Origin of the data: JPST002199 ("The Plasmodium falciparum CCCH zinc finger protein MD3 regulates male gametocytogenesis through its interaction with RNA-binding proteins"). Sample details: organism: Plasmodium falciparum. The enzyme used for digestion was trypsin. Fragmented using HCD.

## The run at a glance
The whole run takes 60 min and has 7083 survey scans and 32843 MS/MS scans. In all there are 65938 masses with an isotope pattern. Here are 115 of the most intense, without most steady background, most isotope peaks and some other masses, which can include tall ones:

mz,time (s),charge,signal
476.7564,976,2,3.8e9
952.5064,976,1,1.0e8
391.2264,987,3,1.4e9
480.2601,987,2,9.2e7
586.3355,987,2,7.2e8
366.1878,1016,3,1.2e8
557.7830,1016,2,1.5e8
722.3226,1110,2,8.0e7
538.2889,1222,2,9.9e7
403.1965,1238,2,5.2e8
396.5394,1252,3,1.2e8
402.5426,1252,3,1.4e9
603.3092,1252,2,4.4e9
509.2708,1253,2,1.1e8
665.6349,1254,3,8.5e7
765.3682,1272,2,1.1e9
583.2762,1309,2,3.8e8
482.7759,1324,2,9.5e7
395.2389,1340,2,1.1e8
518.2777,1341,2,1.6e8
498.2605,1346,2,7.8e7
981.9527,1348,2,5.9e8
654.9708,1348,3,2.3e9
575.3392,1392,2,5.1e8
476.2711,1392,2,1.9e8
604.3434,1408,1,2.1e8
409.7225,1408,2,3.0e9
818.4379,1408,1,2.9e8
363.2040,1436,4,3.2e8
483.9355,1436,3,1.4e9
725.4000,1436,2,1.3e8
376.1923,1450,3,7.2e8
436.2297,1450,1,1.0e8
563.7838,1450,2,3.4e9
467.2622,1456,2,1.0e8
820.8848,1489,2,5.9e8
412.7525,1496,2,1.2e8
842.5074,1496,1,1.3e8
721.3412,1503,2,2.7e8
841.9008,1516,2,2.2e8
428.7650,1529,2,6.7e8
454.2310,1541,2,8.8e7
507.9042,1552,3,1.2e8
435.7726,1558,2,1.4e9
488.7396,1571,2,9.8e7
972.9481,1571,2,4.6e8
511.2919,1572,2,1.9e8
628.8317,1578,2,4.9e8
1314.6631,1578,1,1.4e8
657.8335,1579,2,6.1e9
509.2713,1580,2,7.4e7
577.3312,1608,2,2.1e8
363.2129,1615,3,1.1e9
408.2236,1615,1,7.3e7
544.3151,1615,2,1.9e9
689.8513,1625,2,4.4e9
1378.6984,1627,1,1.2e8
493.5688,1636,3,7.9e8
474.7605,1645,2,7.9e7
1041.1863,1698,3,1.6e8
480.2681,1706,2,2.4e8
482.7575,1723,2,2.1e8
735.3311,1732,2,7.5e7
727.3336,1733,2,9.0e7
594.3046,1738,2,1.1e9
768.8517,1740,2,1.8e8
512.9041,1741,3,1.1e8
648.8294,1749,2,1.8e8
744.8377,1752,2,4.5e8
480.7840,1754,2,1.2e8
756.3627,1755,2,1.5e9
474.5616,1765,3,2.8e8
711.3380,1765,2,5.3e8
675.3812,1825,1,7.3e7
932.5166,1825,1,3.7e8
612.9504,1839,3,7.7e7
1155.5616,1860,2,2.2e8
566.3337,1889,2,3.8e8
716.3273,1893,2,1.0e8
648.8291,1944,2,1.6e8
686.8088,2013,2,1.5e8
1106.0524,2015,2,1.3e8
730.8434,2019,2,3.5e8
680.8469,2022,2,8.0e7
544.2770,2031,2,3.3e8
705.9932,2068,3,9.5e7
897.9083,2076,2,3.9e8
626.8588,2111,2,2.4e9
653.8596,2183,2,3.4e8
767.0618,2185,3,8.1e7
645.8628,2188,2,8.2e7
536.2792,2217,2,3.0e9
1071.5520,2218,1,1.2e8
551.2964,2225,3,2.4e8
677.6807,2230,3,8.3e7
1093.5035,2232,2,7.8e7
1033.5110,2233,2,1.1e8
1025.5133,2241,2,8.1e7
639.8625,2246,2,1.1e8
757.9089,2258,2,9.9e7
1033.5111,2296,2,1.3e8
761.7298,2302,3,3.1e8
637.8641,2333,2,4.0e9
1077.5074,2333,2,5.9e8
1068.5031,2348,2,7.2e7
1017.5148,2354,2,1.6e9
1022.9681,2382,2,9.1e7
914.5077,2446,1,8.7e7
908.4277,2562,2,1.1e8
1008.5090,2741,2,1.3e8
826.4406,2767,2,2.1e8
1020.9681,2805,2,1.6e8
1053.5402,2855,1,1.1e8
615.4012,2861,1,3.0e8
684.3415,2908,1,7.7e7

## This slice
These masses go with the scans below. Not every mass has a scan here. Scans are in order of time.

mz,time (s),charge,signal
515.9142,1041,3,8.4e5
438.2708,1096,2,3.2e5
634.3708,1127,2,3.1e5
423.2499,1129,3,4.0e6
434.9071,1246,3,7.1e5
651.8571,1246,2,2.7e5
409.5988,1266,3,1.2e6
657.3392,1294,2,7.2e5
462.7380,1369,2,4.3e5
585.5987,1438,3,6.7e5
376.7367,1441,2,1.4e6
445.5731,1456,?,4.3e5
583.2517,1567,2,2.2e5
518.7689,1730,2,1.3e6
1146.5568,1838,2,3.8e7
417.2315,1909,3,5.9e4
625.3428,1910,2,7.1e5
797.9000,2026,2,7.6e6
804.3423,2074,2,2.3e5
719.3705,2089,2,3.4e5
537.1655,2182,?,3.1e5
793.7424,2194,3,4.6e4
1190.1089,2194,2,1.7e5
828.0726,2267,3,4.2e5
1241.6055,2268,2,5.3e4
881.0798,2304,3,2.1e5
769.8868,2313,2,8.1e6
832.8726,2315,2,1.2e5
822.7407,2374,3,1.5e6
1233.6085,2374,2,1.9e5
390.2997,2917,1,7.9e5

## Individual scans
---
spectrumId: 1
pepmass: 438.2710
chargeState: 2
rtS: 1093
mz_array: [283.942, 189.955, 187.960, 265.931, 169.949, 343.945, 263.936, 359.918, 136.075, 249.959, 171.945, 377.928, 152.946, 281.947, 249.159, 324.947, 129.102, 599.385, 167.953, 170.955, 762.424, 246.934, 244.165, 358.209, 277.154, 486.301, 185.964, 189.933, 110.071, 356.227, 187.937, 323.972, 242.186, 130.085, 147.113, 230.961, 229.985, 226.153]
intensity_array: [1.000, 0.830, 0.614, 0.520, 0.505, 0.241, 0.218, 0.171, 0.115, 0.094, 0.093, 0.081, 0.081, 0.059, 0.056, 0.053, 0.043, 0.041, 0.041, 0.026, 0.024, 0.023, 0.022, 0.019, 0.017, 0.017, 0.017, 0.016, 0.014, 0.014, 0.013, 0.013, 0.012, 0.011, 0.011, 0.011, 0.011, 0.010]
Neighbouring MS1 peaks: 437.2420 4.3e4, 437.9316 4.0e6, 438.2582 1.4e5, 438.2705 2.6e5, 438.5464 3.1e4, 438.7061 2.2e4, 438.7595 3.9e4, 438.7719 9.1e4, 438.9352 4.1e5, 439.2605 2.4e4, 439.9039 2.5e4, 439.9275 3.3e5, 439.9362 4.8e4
Fragment matches: 147.113 y1, 244.165 y2, 358.209 y3, 486.301 y4, 599.385 y5, 277.154 b2, 129.102 y1-H2O, 130.085 y1-NH3, 226.153 y2-H2O, 249.159 a2, 136.075 imm Y
Leading candidate: YLLKNPK
Chance of being right: 90%

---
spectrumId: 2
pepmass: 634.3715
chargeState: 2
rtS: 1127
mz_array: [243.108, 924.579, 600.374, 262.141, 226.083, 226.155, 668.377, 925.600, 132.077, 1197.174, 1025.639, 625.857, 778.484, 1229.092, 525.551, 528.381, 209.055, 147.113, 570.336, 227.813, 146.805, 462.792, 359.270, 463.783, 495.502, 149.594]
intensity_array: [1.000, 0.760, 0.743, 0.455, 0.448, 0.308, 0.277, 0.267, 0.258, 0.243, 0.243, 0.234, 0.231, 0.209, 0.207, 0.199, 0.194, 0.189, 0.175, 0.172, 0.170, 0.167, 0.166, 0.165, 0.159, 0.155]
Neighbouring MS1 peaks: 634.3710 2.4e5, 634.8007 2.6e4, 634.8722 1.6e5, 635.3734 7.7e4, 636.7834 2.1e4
Fragment matches: 147.113 y1, 262.141 y2, 600.374 y5, 924.579 y8, 462.792 y8^2, 1025.639 y9, 243.108 b2, 668.377 b6, 226.083 b2-NH3, 625.857 parent-NH3^2, 226.155 int(PK)
Leading candidate: NQTPKVPKLDK
Chance of being right: 99%

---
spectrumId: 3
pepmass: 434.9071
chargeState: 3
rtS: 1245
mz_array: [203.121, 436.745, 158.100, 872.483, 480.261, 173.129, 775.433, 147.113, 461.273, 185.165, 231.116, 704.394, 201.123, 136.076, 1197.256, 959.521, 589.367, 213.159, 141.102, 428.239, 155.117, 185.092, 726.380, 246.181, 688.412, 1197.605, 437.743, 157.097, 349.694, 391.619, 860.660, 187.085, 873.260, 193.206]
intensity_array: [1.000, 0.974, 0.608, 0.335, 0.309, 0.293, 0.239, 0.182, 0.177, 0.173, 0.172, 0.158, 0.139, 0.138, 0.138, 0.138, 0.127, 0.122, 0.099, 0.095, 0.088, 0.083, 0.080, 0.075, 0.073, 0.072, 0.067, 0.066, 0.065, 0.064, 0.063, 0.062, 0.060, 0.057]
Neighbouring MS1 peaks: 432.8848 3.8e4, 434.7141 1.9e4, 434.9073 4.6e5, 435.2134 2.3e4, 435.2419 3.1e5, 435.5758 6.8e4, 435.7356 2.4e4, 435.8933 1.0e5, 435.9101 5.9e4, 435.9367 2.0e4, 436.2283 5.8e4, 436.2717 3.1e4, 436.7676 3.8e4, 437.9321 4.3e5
Fragment matches: 147.113 y1, 246.181 y2, 461.273 y4, 589.367 y5, 704.394 y6, 775.433 y7, 872.483 y8, 436.745 y8^2, 959.521 y9, 480.261 y9^2, 231.116 b2, 203.121 a2, 157.097 int(SP-CO), 173.129 int(LS-CO), 185.092 int(SP), 185.165 int(VL-CO), 201.123 int(LS), 213.159 int(VL)
Leading candidate: MVLSPADKTNVK
Chance of being right: 99%

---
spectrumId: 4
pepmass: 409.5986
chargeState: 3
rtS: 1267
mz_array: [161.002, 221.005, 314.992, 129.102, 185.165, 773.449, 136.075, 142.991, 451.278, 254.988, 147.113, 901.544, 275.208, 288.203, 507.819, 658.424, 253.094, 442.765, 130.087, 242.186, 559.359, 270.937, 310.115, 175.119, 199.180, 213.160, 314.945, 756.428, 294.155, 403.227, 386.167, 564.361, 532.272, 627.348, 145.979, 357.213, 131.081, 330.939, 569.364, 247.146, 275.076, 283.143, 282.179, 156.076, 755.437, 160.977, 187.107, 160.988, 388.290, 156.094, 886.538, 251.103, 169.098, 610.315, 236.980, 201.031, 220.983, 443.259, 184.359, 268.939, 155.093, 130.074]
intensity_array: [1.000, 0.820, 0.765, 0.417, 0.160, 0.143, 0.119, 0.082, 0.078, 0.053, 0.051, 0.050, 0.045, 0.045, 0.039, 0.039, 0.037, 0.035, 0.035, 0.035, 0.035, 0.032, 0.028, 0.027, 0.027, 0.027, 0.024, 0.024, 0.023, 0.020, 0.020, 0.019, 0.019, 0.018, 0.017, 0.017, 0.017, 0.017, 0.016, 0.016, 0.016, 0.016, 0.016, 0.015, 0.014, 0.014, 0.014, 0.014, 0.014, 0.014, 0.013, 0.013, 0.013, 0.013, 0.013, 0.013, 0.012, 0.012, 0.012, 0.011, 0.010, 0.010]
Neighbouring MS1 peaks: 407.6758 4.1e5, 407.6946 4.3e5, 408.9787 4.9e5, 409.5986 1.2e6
Fragment matches: 147.113 y1, 275.208 y2, 388.290 y3, 559.359 y5, 658.424 y6, 773.449 y7, 901.544 y8, 451.278 y8^2, 507.819 y9^2, 564.361 y10^2, 213.160 b2, 569.364 b5, 129.102 y1-H2O, 130.087 y1-NH3, 755.437 y7-H2O, 756.428 y7-NH3, 442.765 y8-NH3^2, 185.165 a2
Leading candidate: VILKDVGNIKK
Chance of being right: 99%

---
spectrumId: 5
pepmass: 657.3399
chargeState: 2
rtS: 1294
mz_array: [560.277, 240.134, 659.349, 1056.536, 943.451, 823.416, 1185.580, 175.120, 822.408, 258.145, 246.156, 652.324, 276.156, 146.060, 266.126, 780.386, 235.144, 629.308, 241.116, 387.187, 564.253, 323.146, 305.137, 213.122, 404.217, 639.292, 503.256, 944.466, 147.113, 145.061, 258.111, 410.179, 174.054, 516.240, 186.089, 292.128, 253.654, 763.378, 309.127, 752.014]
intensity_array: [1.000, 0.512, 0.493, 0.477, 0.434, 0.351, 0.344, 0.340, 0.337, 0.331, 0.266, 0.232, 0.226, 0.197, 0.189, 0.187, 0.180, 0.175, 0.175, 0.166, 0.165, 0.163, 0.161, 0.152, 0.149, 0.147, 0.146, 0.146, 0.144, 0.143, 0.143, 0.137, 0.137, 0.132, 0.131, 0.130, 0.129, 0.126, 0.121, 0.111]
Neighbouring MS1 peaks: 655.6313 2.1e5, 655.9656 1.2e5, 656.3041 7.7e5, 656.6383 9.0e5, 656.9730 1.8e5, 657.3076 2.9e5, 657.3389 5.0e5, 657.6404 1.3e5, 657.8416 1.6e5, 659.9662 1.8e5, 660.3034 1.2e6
Fragment matches: 147.113 y1, 276.156 y2, 404.217 y3, 652.324 y5, 780.386 y6, 943.451 y7, 1056.536 y8, 1185.580 y9, 258.145 b2, 387.187 y3-NH3, 240.134 b2-H2O, 241.116 b2-NH3
Leading candidate: KEIYQTFQEK
Chance of being right: 99%

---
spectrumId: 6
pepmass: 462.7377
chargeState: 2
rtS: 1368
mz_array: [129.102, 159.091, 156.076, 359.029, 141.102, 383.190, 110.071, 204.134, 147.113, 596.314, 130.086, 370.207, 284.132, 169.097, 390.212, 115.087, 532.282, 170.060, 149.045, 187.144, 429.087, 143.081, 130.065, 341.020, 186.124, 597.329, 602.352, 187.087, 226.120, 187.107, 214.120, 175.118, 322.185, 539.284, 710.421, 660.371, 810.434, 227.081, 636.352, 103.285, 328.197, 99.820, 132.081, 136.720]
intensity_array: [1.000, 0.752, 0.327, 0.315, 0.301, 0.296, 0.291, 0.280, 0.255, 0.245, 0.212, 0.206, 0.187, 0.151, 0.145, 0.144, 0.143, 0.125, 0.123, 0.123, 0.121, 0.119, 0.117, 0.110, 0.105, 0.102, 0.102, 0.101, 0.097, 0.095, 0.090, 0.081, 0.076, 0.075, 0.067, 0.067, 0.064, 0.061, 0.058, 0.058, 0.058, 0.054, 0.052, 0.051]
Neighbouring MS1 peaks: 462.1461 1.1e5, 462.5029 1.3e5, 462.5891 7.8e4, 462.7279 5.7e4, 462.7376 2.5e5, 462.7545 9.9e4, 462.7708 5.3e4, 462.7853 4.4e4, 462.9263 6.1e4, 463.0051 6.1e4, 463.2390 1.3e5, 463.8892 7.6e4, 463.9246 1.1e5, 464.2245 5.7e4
Fragment matches: no ion series assigned
Leading candidate: no reliable match

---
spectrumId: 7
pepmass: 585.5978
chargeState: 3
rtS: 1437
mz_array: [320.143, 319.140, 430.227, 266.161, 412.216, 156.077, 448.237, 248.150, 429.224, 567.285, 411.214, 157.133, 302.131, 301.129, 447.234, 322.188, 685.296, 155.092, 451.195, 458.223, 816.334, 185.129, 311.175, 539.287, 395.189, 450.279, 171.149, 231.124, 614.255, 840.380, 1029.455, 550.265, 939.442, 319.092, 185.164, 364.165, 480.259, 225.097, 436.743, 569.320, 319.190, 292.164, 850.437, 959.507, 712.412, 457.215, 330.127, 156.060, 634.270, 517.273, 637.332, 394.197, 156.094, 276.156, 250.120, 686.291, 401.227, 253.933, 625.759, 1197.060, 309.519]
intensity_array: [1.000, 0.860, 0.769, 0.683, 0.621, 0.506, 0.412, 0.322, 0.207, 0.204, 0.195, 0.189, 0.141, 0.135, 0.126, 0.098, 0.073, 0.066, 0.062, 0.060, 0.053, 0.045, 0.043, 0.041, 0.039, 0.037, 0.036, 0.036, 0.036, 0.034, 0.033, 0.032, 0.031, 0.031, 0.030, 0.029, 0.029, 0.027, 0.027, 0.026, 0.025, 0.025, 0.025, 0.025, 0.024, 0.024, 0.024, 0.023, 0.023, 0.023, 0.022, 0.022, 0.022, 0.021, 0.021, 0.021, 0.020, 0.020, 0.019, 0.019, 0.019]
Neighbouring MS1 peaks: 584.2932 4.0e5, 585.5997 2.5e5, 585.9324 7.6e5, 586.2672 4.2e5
Fragment matches: 250.120 y2, 364.165 y3, 451.195 y4, 614.255 y5, 685.296 y6, 816.334 y7, 1029.455 y9, 634.270 y11^2, 185.129 b2, 840.380 b8, 939.442 b9, 625.759 y11-NH3^2, 157.133 a2
Leading candidate: ALDTSHTNVMAYSNCK
Chance of being right: 90%

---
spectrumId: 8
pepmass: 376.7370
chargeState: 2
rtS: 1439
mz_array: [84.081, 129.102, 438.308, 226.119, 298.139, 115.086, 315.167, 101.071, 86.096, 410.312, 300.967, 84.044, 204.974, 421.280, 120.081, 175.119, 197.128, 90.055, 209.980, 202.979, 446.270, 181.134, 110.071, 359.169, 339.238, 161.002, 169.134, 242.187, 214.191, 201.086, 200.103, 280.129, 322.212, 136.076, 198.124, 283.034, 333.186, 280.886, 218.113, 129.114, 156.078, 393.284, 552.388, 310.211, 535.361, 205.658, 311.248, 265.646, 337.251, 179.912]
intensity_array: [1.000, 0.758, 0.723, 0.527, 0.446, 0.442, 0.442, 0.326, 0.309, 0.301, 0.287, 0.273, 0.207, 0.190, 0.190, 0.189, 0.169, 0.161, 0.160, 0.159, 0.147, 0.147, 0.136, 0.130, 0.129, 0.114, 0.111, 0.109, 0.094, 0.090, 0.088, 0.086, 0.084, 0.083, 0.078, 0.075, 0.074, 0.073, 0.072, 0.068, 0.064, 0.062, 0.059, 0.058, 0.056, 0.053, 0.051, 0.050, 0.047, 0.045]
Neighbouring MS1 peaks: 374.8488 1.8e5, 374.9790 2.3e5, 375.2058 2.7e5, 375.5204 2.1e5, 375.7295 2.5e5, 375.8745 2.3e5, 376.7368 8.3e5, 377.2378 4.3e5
Fragment matches: 90.055 y1, 218.113 y2, 315.167 y3, 242.187 b2, 339.238 b3, 438.308 b4, 535.361 b5, 200.103 y2-H2O, 201.086 y2-NH3, 298.139 y3-NH3, 322.212 b3-NH3, 421.280 b4-NH3, 214.191 a2, 311.248 a3, 410.312 a4, 310.211 int(IPV), 84.044 imm Q-NH3, 84.081 imm K-NH3, 86.096 imm L/I, 101.071 imm Q
Leading candidate: KIPVPQA
Chance of being right: 98%

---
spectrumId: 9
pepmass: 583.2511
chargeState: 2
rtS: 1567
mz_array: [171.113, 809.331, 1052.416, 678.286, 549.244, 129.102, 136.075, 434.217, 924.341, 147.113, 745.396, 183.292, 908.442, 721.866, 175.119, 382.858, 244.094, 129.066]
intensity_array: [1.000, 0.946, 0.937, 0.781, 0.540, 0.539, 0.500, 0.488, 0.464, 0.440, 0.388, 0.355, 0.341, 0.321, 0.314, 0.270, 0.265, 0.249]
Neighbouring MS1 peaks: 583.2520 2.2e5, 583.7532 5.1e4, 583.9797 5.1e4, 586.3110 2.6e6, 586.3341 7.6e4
Fragment matches: 175.119 y1, 434.217 y4, 549.244 y5, 678.286 y6, 809.331 y7, 924.341 y8, 1052.416 y10, 171.113 b2, 129.066 int(GA), 244.094 int(GAD)
Leading candidate: LGADMEDVCGR
Chance of being right: 99%

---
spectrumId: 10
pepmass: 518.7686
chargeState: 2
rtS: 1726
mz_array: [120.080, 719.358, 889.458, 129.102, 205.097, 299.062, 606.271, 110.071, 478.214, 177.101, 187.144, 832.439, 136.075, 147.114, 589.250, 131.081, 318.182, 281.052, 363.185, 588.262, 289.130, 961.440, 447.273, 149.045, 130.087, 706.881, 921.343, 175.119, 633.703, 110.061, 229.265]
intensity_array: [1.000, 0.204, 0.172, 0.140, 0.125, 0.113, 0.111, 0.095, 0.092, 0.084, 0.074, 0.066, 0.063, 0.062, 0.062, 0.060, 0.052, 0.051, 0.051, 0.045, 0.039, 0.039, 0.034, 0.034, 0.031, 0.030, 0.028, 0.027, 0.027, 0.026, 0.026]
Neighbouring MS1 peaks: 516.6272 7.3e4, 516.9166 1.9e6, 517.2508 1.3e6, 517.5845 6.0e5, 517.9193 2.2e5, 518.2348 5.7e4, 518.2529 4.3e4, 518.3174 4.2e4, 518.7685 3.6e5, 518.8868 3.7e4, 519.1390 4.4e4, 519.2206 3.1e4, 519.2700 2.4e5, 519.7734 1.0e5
Fragment matches: 147.114 y1, 363.185 y3, 478.214 y4, 606.271 y5, 719.358 y6, 832.439 y7, 889.458 y8, 205.097 b2, 318.182 b3, 129.102 y1-H2O, 130.087 y1-NH3, 588.262 y5-H2O, 589.250 y5-NH3, 177.101 a2, 120.080 imm F
Leading candidate: FGLLQDSEK
Chance of being right: 99%

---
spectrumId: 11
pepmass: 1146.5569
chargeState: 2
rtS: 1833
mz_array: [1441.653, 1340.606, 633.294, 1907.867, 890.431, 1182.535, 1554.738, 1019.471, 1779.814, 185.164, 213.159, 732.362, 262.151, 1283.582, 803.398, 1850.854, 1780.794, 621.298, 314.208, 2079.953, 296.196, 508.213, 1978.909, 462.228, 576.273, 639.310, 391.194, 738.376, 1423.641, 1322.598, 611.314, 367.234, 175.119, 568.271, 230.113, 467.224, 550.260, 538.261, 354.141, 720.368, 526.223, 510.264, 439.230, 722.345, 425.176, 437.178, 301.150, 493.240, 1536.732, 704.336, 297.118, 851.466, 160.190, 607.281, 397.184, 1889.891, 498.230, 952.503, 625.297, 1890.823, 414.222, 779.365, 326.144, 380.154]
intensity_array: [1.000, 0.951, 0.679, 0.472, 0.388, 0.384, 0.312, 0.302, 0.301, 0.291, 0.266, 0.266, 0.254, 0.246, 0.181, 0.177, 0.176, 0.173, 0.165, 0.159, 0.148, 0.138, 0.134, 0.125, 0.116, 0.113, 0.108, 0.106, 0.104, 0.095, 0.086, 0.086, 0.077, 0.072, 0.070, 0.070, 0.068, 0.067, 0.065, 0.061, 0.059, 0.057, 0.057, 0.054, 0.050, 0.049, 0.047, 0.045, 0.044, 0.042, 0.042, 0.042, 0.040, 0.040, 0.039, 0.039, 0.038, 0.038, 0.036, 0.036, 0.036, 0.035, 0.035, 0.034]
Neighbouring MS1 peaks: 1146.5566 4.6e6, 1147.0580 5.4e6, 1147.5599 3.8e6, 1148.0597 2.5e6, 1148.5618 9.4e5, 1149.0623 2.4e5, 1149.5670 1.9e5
Fragment matches: no ion series assigned
Leading candidate: no confident match

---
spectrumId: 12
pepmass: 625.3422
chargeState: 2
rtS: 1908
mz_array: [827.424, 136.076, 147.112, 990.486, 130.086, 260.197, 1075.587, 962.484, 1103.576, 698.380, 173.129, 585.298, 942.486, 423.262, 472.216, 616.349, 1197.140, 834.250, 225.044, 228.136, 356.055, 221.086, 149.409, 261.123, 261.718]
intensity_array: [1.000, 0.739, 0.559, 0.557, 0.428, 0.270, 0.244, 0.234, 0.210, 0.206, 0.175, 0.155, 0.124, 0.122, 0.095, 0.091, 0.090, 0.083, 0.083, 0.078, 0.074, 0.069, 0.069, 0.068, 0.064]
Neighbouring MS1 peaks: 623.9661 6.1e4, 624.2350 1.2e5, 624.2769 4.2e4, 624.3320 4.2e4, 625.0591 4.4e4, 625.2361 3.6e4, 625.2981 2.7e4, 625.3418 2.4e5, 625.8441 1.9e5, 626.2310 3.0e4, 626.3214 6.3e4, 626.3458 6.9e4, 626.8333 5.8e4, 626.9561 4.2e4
Fragment matches: 147.112 y1, 260.197 y2, 423.262 y3, 472.216 b4, 585.298 b5, 698.380 b6, 827.424 b7, 990.486 b8, 1103.576 b9, 130.086 y1-NH3, 136.076 imm Y
Leading candidate: ERADLIEYLK
Chance of being right: 99%

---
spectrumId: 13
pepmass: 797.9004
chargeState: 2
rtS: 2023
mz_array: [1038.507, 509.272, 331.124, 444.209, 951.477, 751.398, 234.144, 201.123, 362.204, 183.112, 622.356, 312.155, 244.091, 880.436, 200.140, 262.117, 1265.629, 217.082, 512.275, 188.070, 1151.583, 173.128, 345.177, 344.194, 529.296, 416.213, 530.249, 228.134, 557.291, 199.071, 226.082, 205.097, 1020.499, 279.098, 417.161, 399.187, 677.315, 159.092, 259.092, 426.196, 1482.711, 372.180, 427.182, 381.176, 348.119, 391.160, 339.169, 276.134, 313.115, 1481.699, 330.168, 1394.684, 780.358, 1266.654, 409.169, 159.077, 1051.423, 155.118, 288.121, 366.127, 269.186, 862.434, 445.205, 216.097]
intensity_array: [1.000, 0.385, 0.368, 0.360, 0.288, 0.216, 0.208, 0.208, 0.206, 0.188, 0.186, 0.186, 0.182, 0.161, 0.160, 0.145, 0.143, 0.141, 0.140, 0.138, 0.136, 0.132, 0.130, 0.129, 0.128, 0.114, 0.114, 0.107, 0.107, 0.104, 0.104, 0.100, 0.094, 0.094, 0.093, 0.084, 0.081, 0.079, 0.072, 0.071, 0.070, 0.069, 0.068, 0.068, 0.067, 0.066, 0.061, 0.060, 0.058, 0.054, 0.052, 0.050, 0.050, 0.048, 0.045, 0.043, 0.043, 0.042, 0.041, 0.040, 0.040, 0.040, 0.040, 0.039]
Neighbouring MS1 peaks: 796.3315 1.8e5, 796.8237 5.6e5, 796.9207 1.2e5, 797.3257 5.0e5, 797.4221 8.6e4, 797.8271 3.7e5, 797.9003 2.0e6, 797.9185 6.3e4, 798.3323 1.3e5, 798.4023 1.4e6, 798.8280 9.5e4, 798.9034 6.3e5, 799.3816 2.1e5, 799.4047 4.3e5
Fragment matches: 234.144 y2, 362.204 y3, 509.272 y4, 622.356 y5, 751.398 y6, 880.436 y7, 951.477 y8, 1038.507 y9, 1151.583 y10, 1265.629 y11, 1394.684 y12, 1481.699 y13, 201.123 b2, 330.168 b3, 444.209 b4, 557.291 b5, 344.194 y3-H2O, 345.177 y3-NH3, 862.434 y7-H2O, 1020.499 y9-H2O, 183.112 b2-H2O, 312.155 b3-H2O, 426.196 b4-H2O, 427.182 b4-NH3, 173.128 a2, 416.213 a4, 529.296 a5, 159.077 int(SA), 199.071 int(SE-H2O), 200.140 int(NI-CO), 216.097 int(QS), 217.082 int(SE), 226.082 int(EN-H2O), 228.134 int(NI), 244.091 int(EN), 259.092 int(EE), 276.134 int(FQ), 313.115 int(SEN-H2O), 331.124 int(SEN), 417.161 int(SAEE), 1482.711 y13+i
Leading candidate: ISENISAEELFQSK
Chance of being right: 99%

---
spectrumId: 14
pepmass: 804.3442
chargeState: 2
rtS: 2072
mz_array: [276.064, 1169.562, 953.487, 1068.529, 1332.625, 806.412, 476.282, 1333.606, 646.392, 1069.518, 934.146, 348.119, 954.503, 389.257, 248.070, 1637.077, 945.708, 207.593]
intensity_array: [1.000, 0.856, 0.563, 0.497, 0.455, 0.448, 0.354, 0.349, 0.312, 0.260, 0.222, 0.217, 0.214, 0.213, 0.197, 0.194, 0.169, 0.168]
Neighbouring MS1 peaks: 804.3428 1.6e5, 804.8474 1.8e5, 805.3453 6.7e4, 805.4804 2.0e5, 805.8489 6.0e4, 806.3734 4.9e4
Fragment matches: 389.257 y3, 476.282 y4, 646.392 y6, 806.412 y7, 953.487 y8, 1068.529 y9, 1169.562 y10, 1332.625 y11, 276.064 b2, 248.070 a2
Leading candidate: DC[+57.0215]YTDFC[+57.0215]GLSITR
Chance of being right: 99%

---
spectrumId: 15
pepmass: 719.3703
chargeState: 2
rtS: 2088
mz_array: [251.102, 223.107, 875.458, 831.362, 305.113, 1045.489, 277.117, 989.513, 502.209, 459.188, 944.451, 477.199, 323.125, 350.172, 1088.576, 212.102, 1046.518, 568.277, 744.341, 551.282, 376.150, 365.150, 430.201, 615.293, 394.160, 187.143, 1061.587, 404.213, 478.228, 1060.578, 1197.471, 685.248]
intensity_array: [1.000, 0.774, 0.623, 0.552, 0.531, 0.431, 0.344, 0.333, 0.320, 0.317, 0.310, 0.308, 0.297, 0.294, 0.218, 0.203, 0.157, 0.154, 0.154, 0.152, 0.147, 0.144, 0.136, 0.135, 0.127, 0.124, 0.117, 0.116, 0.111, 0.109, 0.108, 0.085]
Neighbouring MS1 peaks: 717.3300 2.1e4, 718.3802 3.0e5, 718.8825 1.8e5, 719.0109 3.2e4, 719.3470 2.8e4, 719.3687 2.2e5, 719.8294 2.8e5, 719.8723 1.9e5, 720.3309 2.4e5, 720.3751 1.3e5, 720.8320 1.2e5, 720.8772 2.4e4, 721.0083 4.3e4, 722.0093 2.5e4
Fragment matches: 404.213 y4, 551.282 y5, 875.458 y8, 989.513 y9, 1088.576 y10, 251.102 b2, 350.172 b3, 223.107 a2
Leading candidate: SYVVNPNIFGEAK
Chance of being right: 99%

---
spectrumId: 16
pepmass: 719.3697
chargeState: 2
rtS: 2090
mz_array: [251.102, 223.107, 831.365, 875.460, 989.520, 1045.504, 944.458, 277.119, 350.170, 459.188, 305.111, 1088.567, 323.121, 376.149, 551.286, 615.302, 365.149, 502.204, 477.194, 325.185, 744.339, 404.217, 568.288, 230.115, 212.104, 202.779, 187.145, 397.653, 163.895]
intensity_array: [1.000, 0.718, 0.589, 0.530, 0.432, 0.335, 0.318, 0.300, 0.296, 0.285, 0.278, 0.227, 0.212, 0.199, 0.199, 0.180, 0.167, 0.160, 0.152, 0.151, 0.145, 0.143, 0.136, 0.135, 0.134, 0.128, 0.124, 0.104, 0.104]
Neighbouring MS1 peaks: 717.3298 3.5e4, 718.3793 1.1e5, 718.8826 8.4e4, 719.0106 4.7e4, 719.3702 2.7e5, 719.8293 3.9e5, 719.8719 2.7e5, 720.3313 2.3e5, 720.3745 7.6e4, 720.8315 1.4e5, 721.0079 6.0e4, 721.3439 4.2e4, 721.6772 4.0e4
Same precursor as scan 15 and at about the same time. The peaks in common include that scan's b2, b3, y4, y5, y8, y9 and y10.
Fragment matches: 404.217 y4, 551.286 y5, 875.460 y8, 989.520 y9, 1088.567 y10, 251.102 b2, 350.170 b3, 223.107 a2, 212.104 int(NP), 325.185 int(PNI)
Leading candidate: SYVVNPNIFGEAK
Chance of being right: 99%

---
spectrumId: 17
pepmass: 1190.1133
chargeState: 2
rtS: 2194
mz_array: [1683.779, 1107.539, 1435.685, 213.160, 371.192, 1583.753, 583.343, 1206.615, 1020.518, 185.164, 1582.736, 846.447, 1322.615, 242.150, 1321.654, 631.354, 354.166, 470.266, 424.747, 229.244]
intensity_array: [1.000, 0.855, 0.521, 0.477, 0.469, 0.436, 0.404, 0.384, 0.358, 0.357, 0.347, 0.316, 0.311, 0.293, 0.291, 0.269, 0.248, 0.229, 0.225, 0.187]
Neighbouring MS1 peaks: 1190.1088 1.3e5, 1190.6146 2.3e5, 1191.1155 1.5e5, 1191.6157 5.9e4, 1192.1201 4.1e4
Fragment matches: 631.354 y5, 846.447 y7, 1020.518 y9, 1107.539 y10, 1206.615 y11, 1321.654 y12, 1435.685 y13, 1582.736 y14, 1683.779 y15, 213.160 b2, 583.343 b5, 185.164 a2, 242.150 int(IQ), 371.192 int(IQE), 470.266 int(VIQE)
Leading candidate: IVIQEITFNDVSSSSQNTLQR
Chance of being right: 99%

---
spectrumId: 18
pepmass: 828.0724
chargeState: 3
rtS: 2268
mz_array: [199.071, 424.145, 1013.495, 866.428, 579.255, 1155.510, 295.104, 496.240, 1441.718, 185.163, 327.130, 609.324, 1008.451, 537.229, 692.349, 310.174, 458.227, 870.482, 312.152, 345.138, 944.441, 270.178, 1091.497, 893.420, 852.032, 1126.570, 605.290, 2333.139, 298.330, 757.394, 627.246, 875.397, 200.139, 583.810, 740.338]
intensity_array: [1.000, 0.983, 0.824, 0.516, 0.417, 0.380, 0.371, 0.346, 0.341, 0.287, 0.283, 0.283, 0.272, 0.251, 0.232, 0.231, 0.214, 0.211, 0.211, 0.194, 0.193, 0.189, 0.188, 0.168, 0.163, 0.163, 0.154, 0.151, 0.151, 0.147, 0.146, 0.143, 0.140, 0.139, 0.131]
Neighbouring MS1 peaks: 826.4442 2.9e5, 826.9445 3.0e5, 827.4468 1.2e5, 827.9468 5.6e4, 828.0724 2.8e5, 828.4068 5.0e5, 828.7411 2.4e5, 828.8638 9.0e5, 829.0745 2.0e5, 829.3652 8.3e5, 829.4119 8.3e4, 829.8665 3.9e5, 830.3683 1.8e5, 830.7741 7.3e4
Fragment matches: 579.255 y5, 692.349 y6, 893.420 y8, 1008.451 y9, 1155.510 y10, 345.138 b3, 458.227 b4, 605.290 b5, 875.397 y8-H2O, 944.441 y9-CH4SO, 199.071 b2-H2O, 327.130 b3-H2O
Leading candidate: DTQLFKPNGVNIFDSNLGM[+15.9949]NNK
Chance of being right: 90%

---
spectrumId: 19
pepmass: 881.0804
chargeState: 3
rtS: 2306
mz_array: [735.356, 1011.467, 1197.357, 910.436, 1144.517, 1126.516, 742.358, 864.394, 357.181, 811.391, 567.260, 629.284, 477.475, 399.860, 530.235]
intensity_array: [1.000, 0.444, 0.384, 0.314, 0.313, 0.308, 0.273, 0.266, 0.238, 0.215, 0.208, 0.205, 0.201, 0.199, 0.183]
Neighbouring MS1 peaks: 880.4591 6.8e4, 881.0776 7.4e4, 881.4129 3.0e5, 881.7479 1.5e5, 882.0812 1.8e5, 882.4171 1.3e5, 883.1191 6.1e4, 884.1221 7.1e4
Fragment matches: 567.260 y5, 735.356 y7, 864.394 y8, 1011.467 y9, 742.358 b6, 1144.517 b10, 910.436 b8-H2O, 1126.516 b10-H2O
Leading candidate: AYHEQLSVSEITNSAFEPASMMAK
Chance of being right: 90%

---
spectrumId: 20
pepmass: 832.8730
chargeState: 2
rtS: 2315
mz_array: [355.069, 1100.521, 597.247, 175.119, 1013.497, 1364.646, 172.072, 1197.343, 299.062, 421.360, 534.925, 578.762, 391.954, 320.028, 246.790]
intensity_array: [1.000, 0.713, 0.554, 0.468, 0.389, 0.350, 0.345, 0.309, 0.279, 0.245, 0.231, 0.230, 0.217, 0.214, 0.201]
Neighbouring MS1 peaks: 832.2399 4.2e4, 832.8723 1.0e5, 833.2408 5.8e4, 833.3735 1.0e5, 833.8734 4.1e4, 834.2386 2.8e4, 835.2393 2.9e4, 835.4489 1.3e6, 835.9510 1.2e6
Fragment matches: 175.119 y1, 597.247 y4, 1013.497 y8, 1100.521 y9, 1364.646 y11, 172.072 b2
Leading candidate: NGETYSGFLVFC[+57.0215]DR
Chance of being right: 90%

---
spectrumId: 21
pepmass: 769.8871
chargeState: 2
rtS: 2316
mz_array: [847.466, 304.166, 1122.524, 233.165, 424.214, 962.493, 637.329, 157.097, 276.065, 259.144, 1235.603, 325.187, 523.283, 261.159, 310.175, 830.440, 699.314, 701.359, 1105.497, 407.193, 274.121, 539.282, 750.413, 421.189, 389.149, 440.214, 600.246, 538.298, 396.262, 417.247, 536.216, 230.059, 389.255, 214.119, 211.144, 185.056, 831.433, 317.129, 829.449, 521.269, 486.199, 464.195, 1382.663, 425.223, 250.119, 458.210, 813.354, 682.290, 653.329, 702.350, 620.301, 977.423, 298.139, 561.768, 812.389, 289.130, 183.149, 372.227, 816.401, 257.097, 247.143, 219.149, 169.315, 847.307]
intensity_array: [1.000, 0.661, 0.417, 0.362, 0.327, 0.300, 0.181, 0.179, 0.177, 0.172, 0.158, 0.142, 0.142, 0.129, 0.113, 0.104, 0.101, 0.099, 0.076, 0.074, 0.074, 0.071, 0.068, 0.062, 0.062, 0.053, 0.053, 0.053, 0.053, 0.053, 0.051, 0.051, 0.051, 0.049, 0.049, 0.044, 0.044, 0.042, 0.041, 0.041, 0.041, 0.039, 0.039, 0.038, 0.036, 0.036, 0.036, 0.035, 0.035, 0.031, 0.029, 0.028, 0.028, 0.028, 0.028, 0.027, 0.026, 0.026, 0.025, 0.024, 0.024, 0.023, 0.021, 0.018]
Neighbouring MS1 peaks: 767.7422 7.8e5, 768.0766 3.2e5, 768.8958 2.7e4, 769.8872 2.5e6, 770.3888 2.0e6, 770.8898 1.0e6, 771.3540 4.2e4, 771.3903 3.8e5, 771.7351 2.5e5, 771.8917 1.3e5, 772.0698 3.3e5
Fragment matches: 310.175 y2, 424.214 y3, 523.283 y4, 637.329 y5, 750.413 y6, 847.466 y7, 962.493 y8, 1122.524 y9, 561.768 y9^2, 1235.603 y10, 1382.663 y11, 157.097 b2, 304.166 b3, 417.247 b4, 407.193 y3-NH3, 620.301 y5-NH3, 830.440 y7-NH3, 1105.497 y9-NH3, 389.255 a4, 183.149 int(PL-CO), 211.144 int(PL), 214.119 int(NV), 219.149 int(VF-CO), 233.165 int(FL-CO), 247.143 int(VF), 261.159 int(FL), 274.121 int(LC[+57.0215]), 276.065 int(C[+57.0215]D), 325.187 int(PLN), 389.149 int(LC[+57.0215]D), 421.189 int(FLC[+57.0215]), 440.214 int(DPLN), 486.199 int(LC[+57.0215]DP), 536.216 int(FLC[+57.0215]D), 538.298 int(PLNVN), 701.359 int(PLNVNY)
Leading candidate: GVFLC[+57.0215]DPLNVNYK
Chance of being right: 99%

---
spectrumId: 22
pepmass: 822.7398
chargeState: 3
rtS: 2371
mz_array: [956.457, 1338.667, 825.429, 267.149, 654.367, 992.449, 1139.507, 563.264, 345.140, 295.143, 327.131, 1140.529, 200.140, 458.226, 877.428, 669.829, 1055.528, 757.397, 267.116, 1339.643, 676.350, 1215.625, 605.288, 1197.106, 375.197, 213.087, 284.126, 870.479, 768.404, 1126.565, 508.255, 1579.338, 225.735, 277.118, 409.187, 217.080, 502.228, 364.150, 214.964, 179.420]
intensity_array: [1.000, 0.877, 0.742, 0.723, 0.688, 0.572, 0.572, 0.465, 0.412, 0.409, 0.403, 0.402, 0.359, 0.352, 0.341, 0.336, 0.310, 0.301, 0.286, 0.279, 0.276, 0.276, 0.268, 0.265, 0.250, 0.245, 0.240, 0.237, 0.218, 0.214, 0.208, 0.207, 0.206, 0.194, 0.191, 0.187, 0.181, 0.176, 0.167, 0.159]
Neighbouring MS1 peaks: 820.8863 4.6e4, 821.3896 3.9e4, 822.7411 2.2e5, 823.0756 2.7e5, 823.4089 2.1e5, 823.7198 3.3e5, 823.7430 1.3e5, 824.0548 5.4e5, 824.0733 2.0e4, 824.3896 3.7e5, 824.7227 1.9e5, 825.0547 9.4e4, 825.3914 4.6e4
Against scan 18, this peptide measures about 16.00 Da lighter. Recurring here: that scan's b3, b4 and b5. Moved by the same mass: scan 18's y5 to 563.264, y6 to 676.350, y8 to 877.428, y9 to 992.449, y10 to 1139.507.
Fragment matches: 375.197 y3, 563.264 y5, 676.350 y6, 877.428 y8, 992.449 y9, 1139.507 y10, 217.080 b2, 345.140 b3, 458.226 b4, 605.288 b5, 327.131 b3-H2O
Leading candidate: DTQLFKPNGVNIFDSNLGMNNK
Chance of being right: 90%

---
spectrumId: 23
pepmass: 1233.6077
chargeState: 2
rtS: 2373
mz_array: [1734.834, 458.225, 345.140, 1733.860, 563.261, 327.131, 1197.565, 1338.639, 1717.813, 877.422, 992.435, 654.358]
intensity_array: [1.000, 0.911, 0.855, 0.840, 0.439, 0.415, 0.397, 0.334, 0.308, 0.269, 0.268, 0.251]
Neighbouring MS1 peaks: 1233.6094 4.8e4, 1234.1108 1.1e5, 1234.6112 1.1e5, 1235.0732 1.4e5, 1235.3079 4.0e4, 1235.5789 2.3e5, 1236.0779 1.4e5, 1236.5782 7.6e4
Same neutral mass as scan 22, at another charge and at about the same time. Shared peaks include scan 22's b3, b4, y5, y8 and y9.
Fragment matches: 563.261 y5, 877.422 y8, 992.435 y9, 345.140 b3, 458.225 b4, 327.131 b3-H2O
Leading candidate: DTQLFKPNGVNIFDSNLGMNNK
Chance of being right: 90%

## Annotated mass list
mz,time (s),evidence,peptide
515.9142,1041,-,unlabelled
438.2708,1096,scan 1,YLLKNPK
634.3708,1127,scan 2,NQTPKVPKLDK
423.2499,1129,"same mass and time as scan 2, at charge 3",NQTPKVPKLDK
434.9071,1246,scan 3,MVLSPADKTNVK
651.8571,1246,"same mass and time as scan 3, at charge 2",MVLSPADKTNVK
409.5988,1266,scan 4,VILKDVGNIKK
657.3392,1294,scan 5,KEIYQTFQEK
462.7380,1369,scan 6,unlabelled
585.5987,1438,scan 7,ALDTSHTNVMAYSNCK
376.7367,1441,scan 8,KIPVPQA
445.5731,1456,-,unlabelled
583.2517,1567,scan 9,LGADMEDVCGR
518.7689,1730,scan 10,FGLLQDSEK
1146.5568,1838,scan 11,unlabelled
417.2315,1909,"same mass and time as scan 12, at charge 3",ERADLIEYLK
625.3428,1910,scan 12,ERADLIEYLK
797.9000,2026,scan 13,ISENISAEELFQSK
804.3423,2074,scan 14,DC[+57.0215]YTDFC[+57.0215]GLSITR
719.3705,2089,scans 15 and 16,SYVVNPNIFGEAK
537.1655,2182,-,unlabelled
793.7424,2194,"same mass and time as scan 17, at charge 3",IVIQEITFNDVSSSSQNTLQR
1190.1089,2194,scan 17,IVIQEITFNDVSSSSQNTLQR
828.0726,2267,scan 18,DTQLFKPNGVNIFDSNLGM[+15.9949]NNK
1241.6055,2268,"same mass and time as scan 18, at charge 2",DTQLFKPNGVNIFDSNLGM[+15.9949]NNK
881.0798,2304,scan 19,AYHEQLSVSEITNSAFEPASMMAK
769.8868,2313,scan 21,GVFLC[+57.0215]DPLNVNYK
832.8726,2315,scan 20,NGETYSGFLVFC[+57.0215]DR
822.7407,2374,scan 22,DTQLFKPNGVNIFDSNLGMNNK
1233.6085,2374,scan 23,DTQLFKPNGVNIFDSNLGMNNK
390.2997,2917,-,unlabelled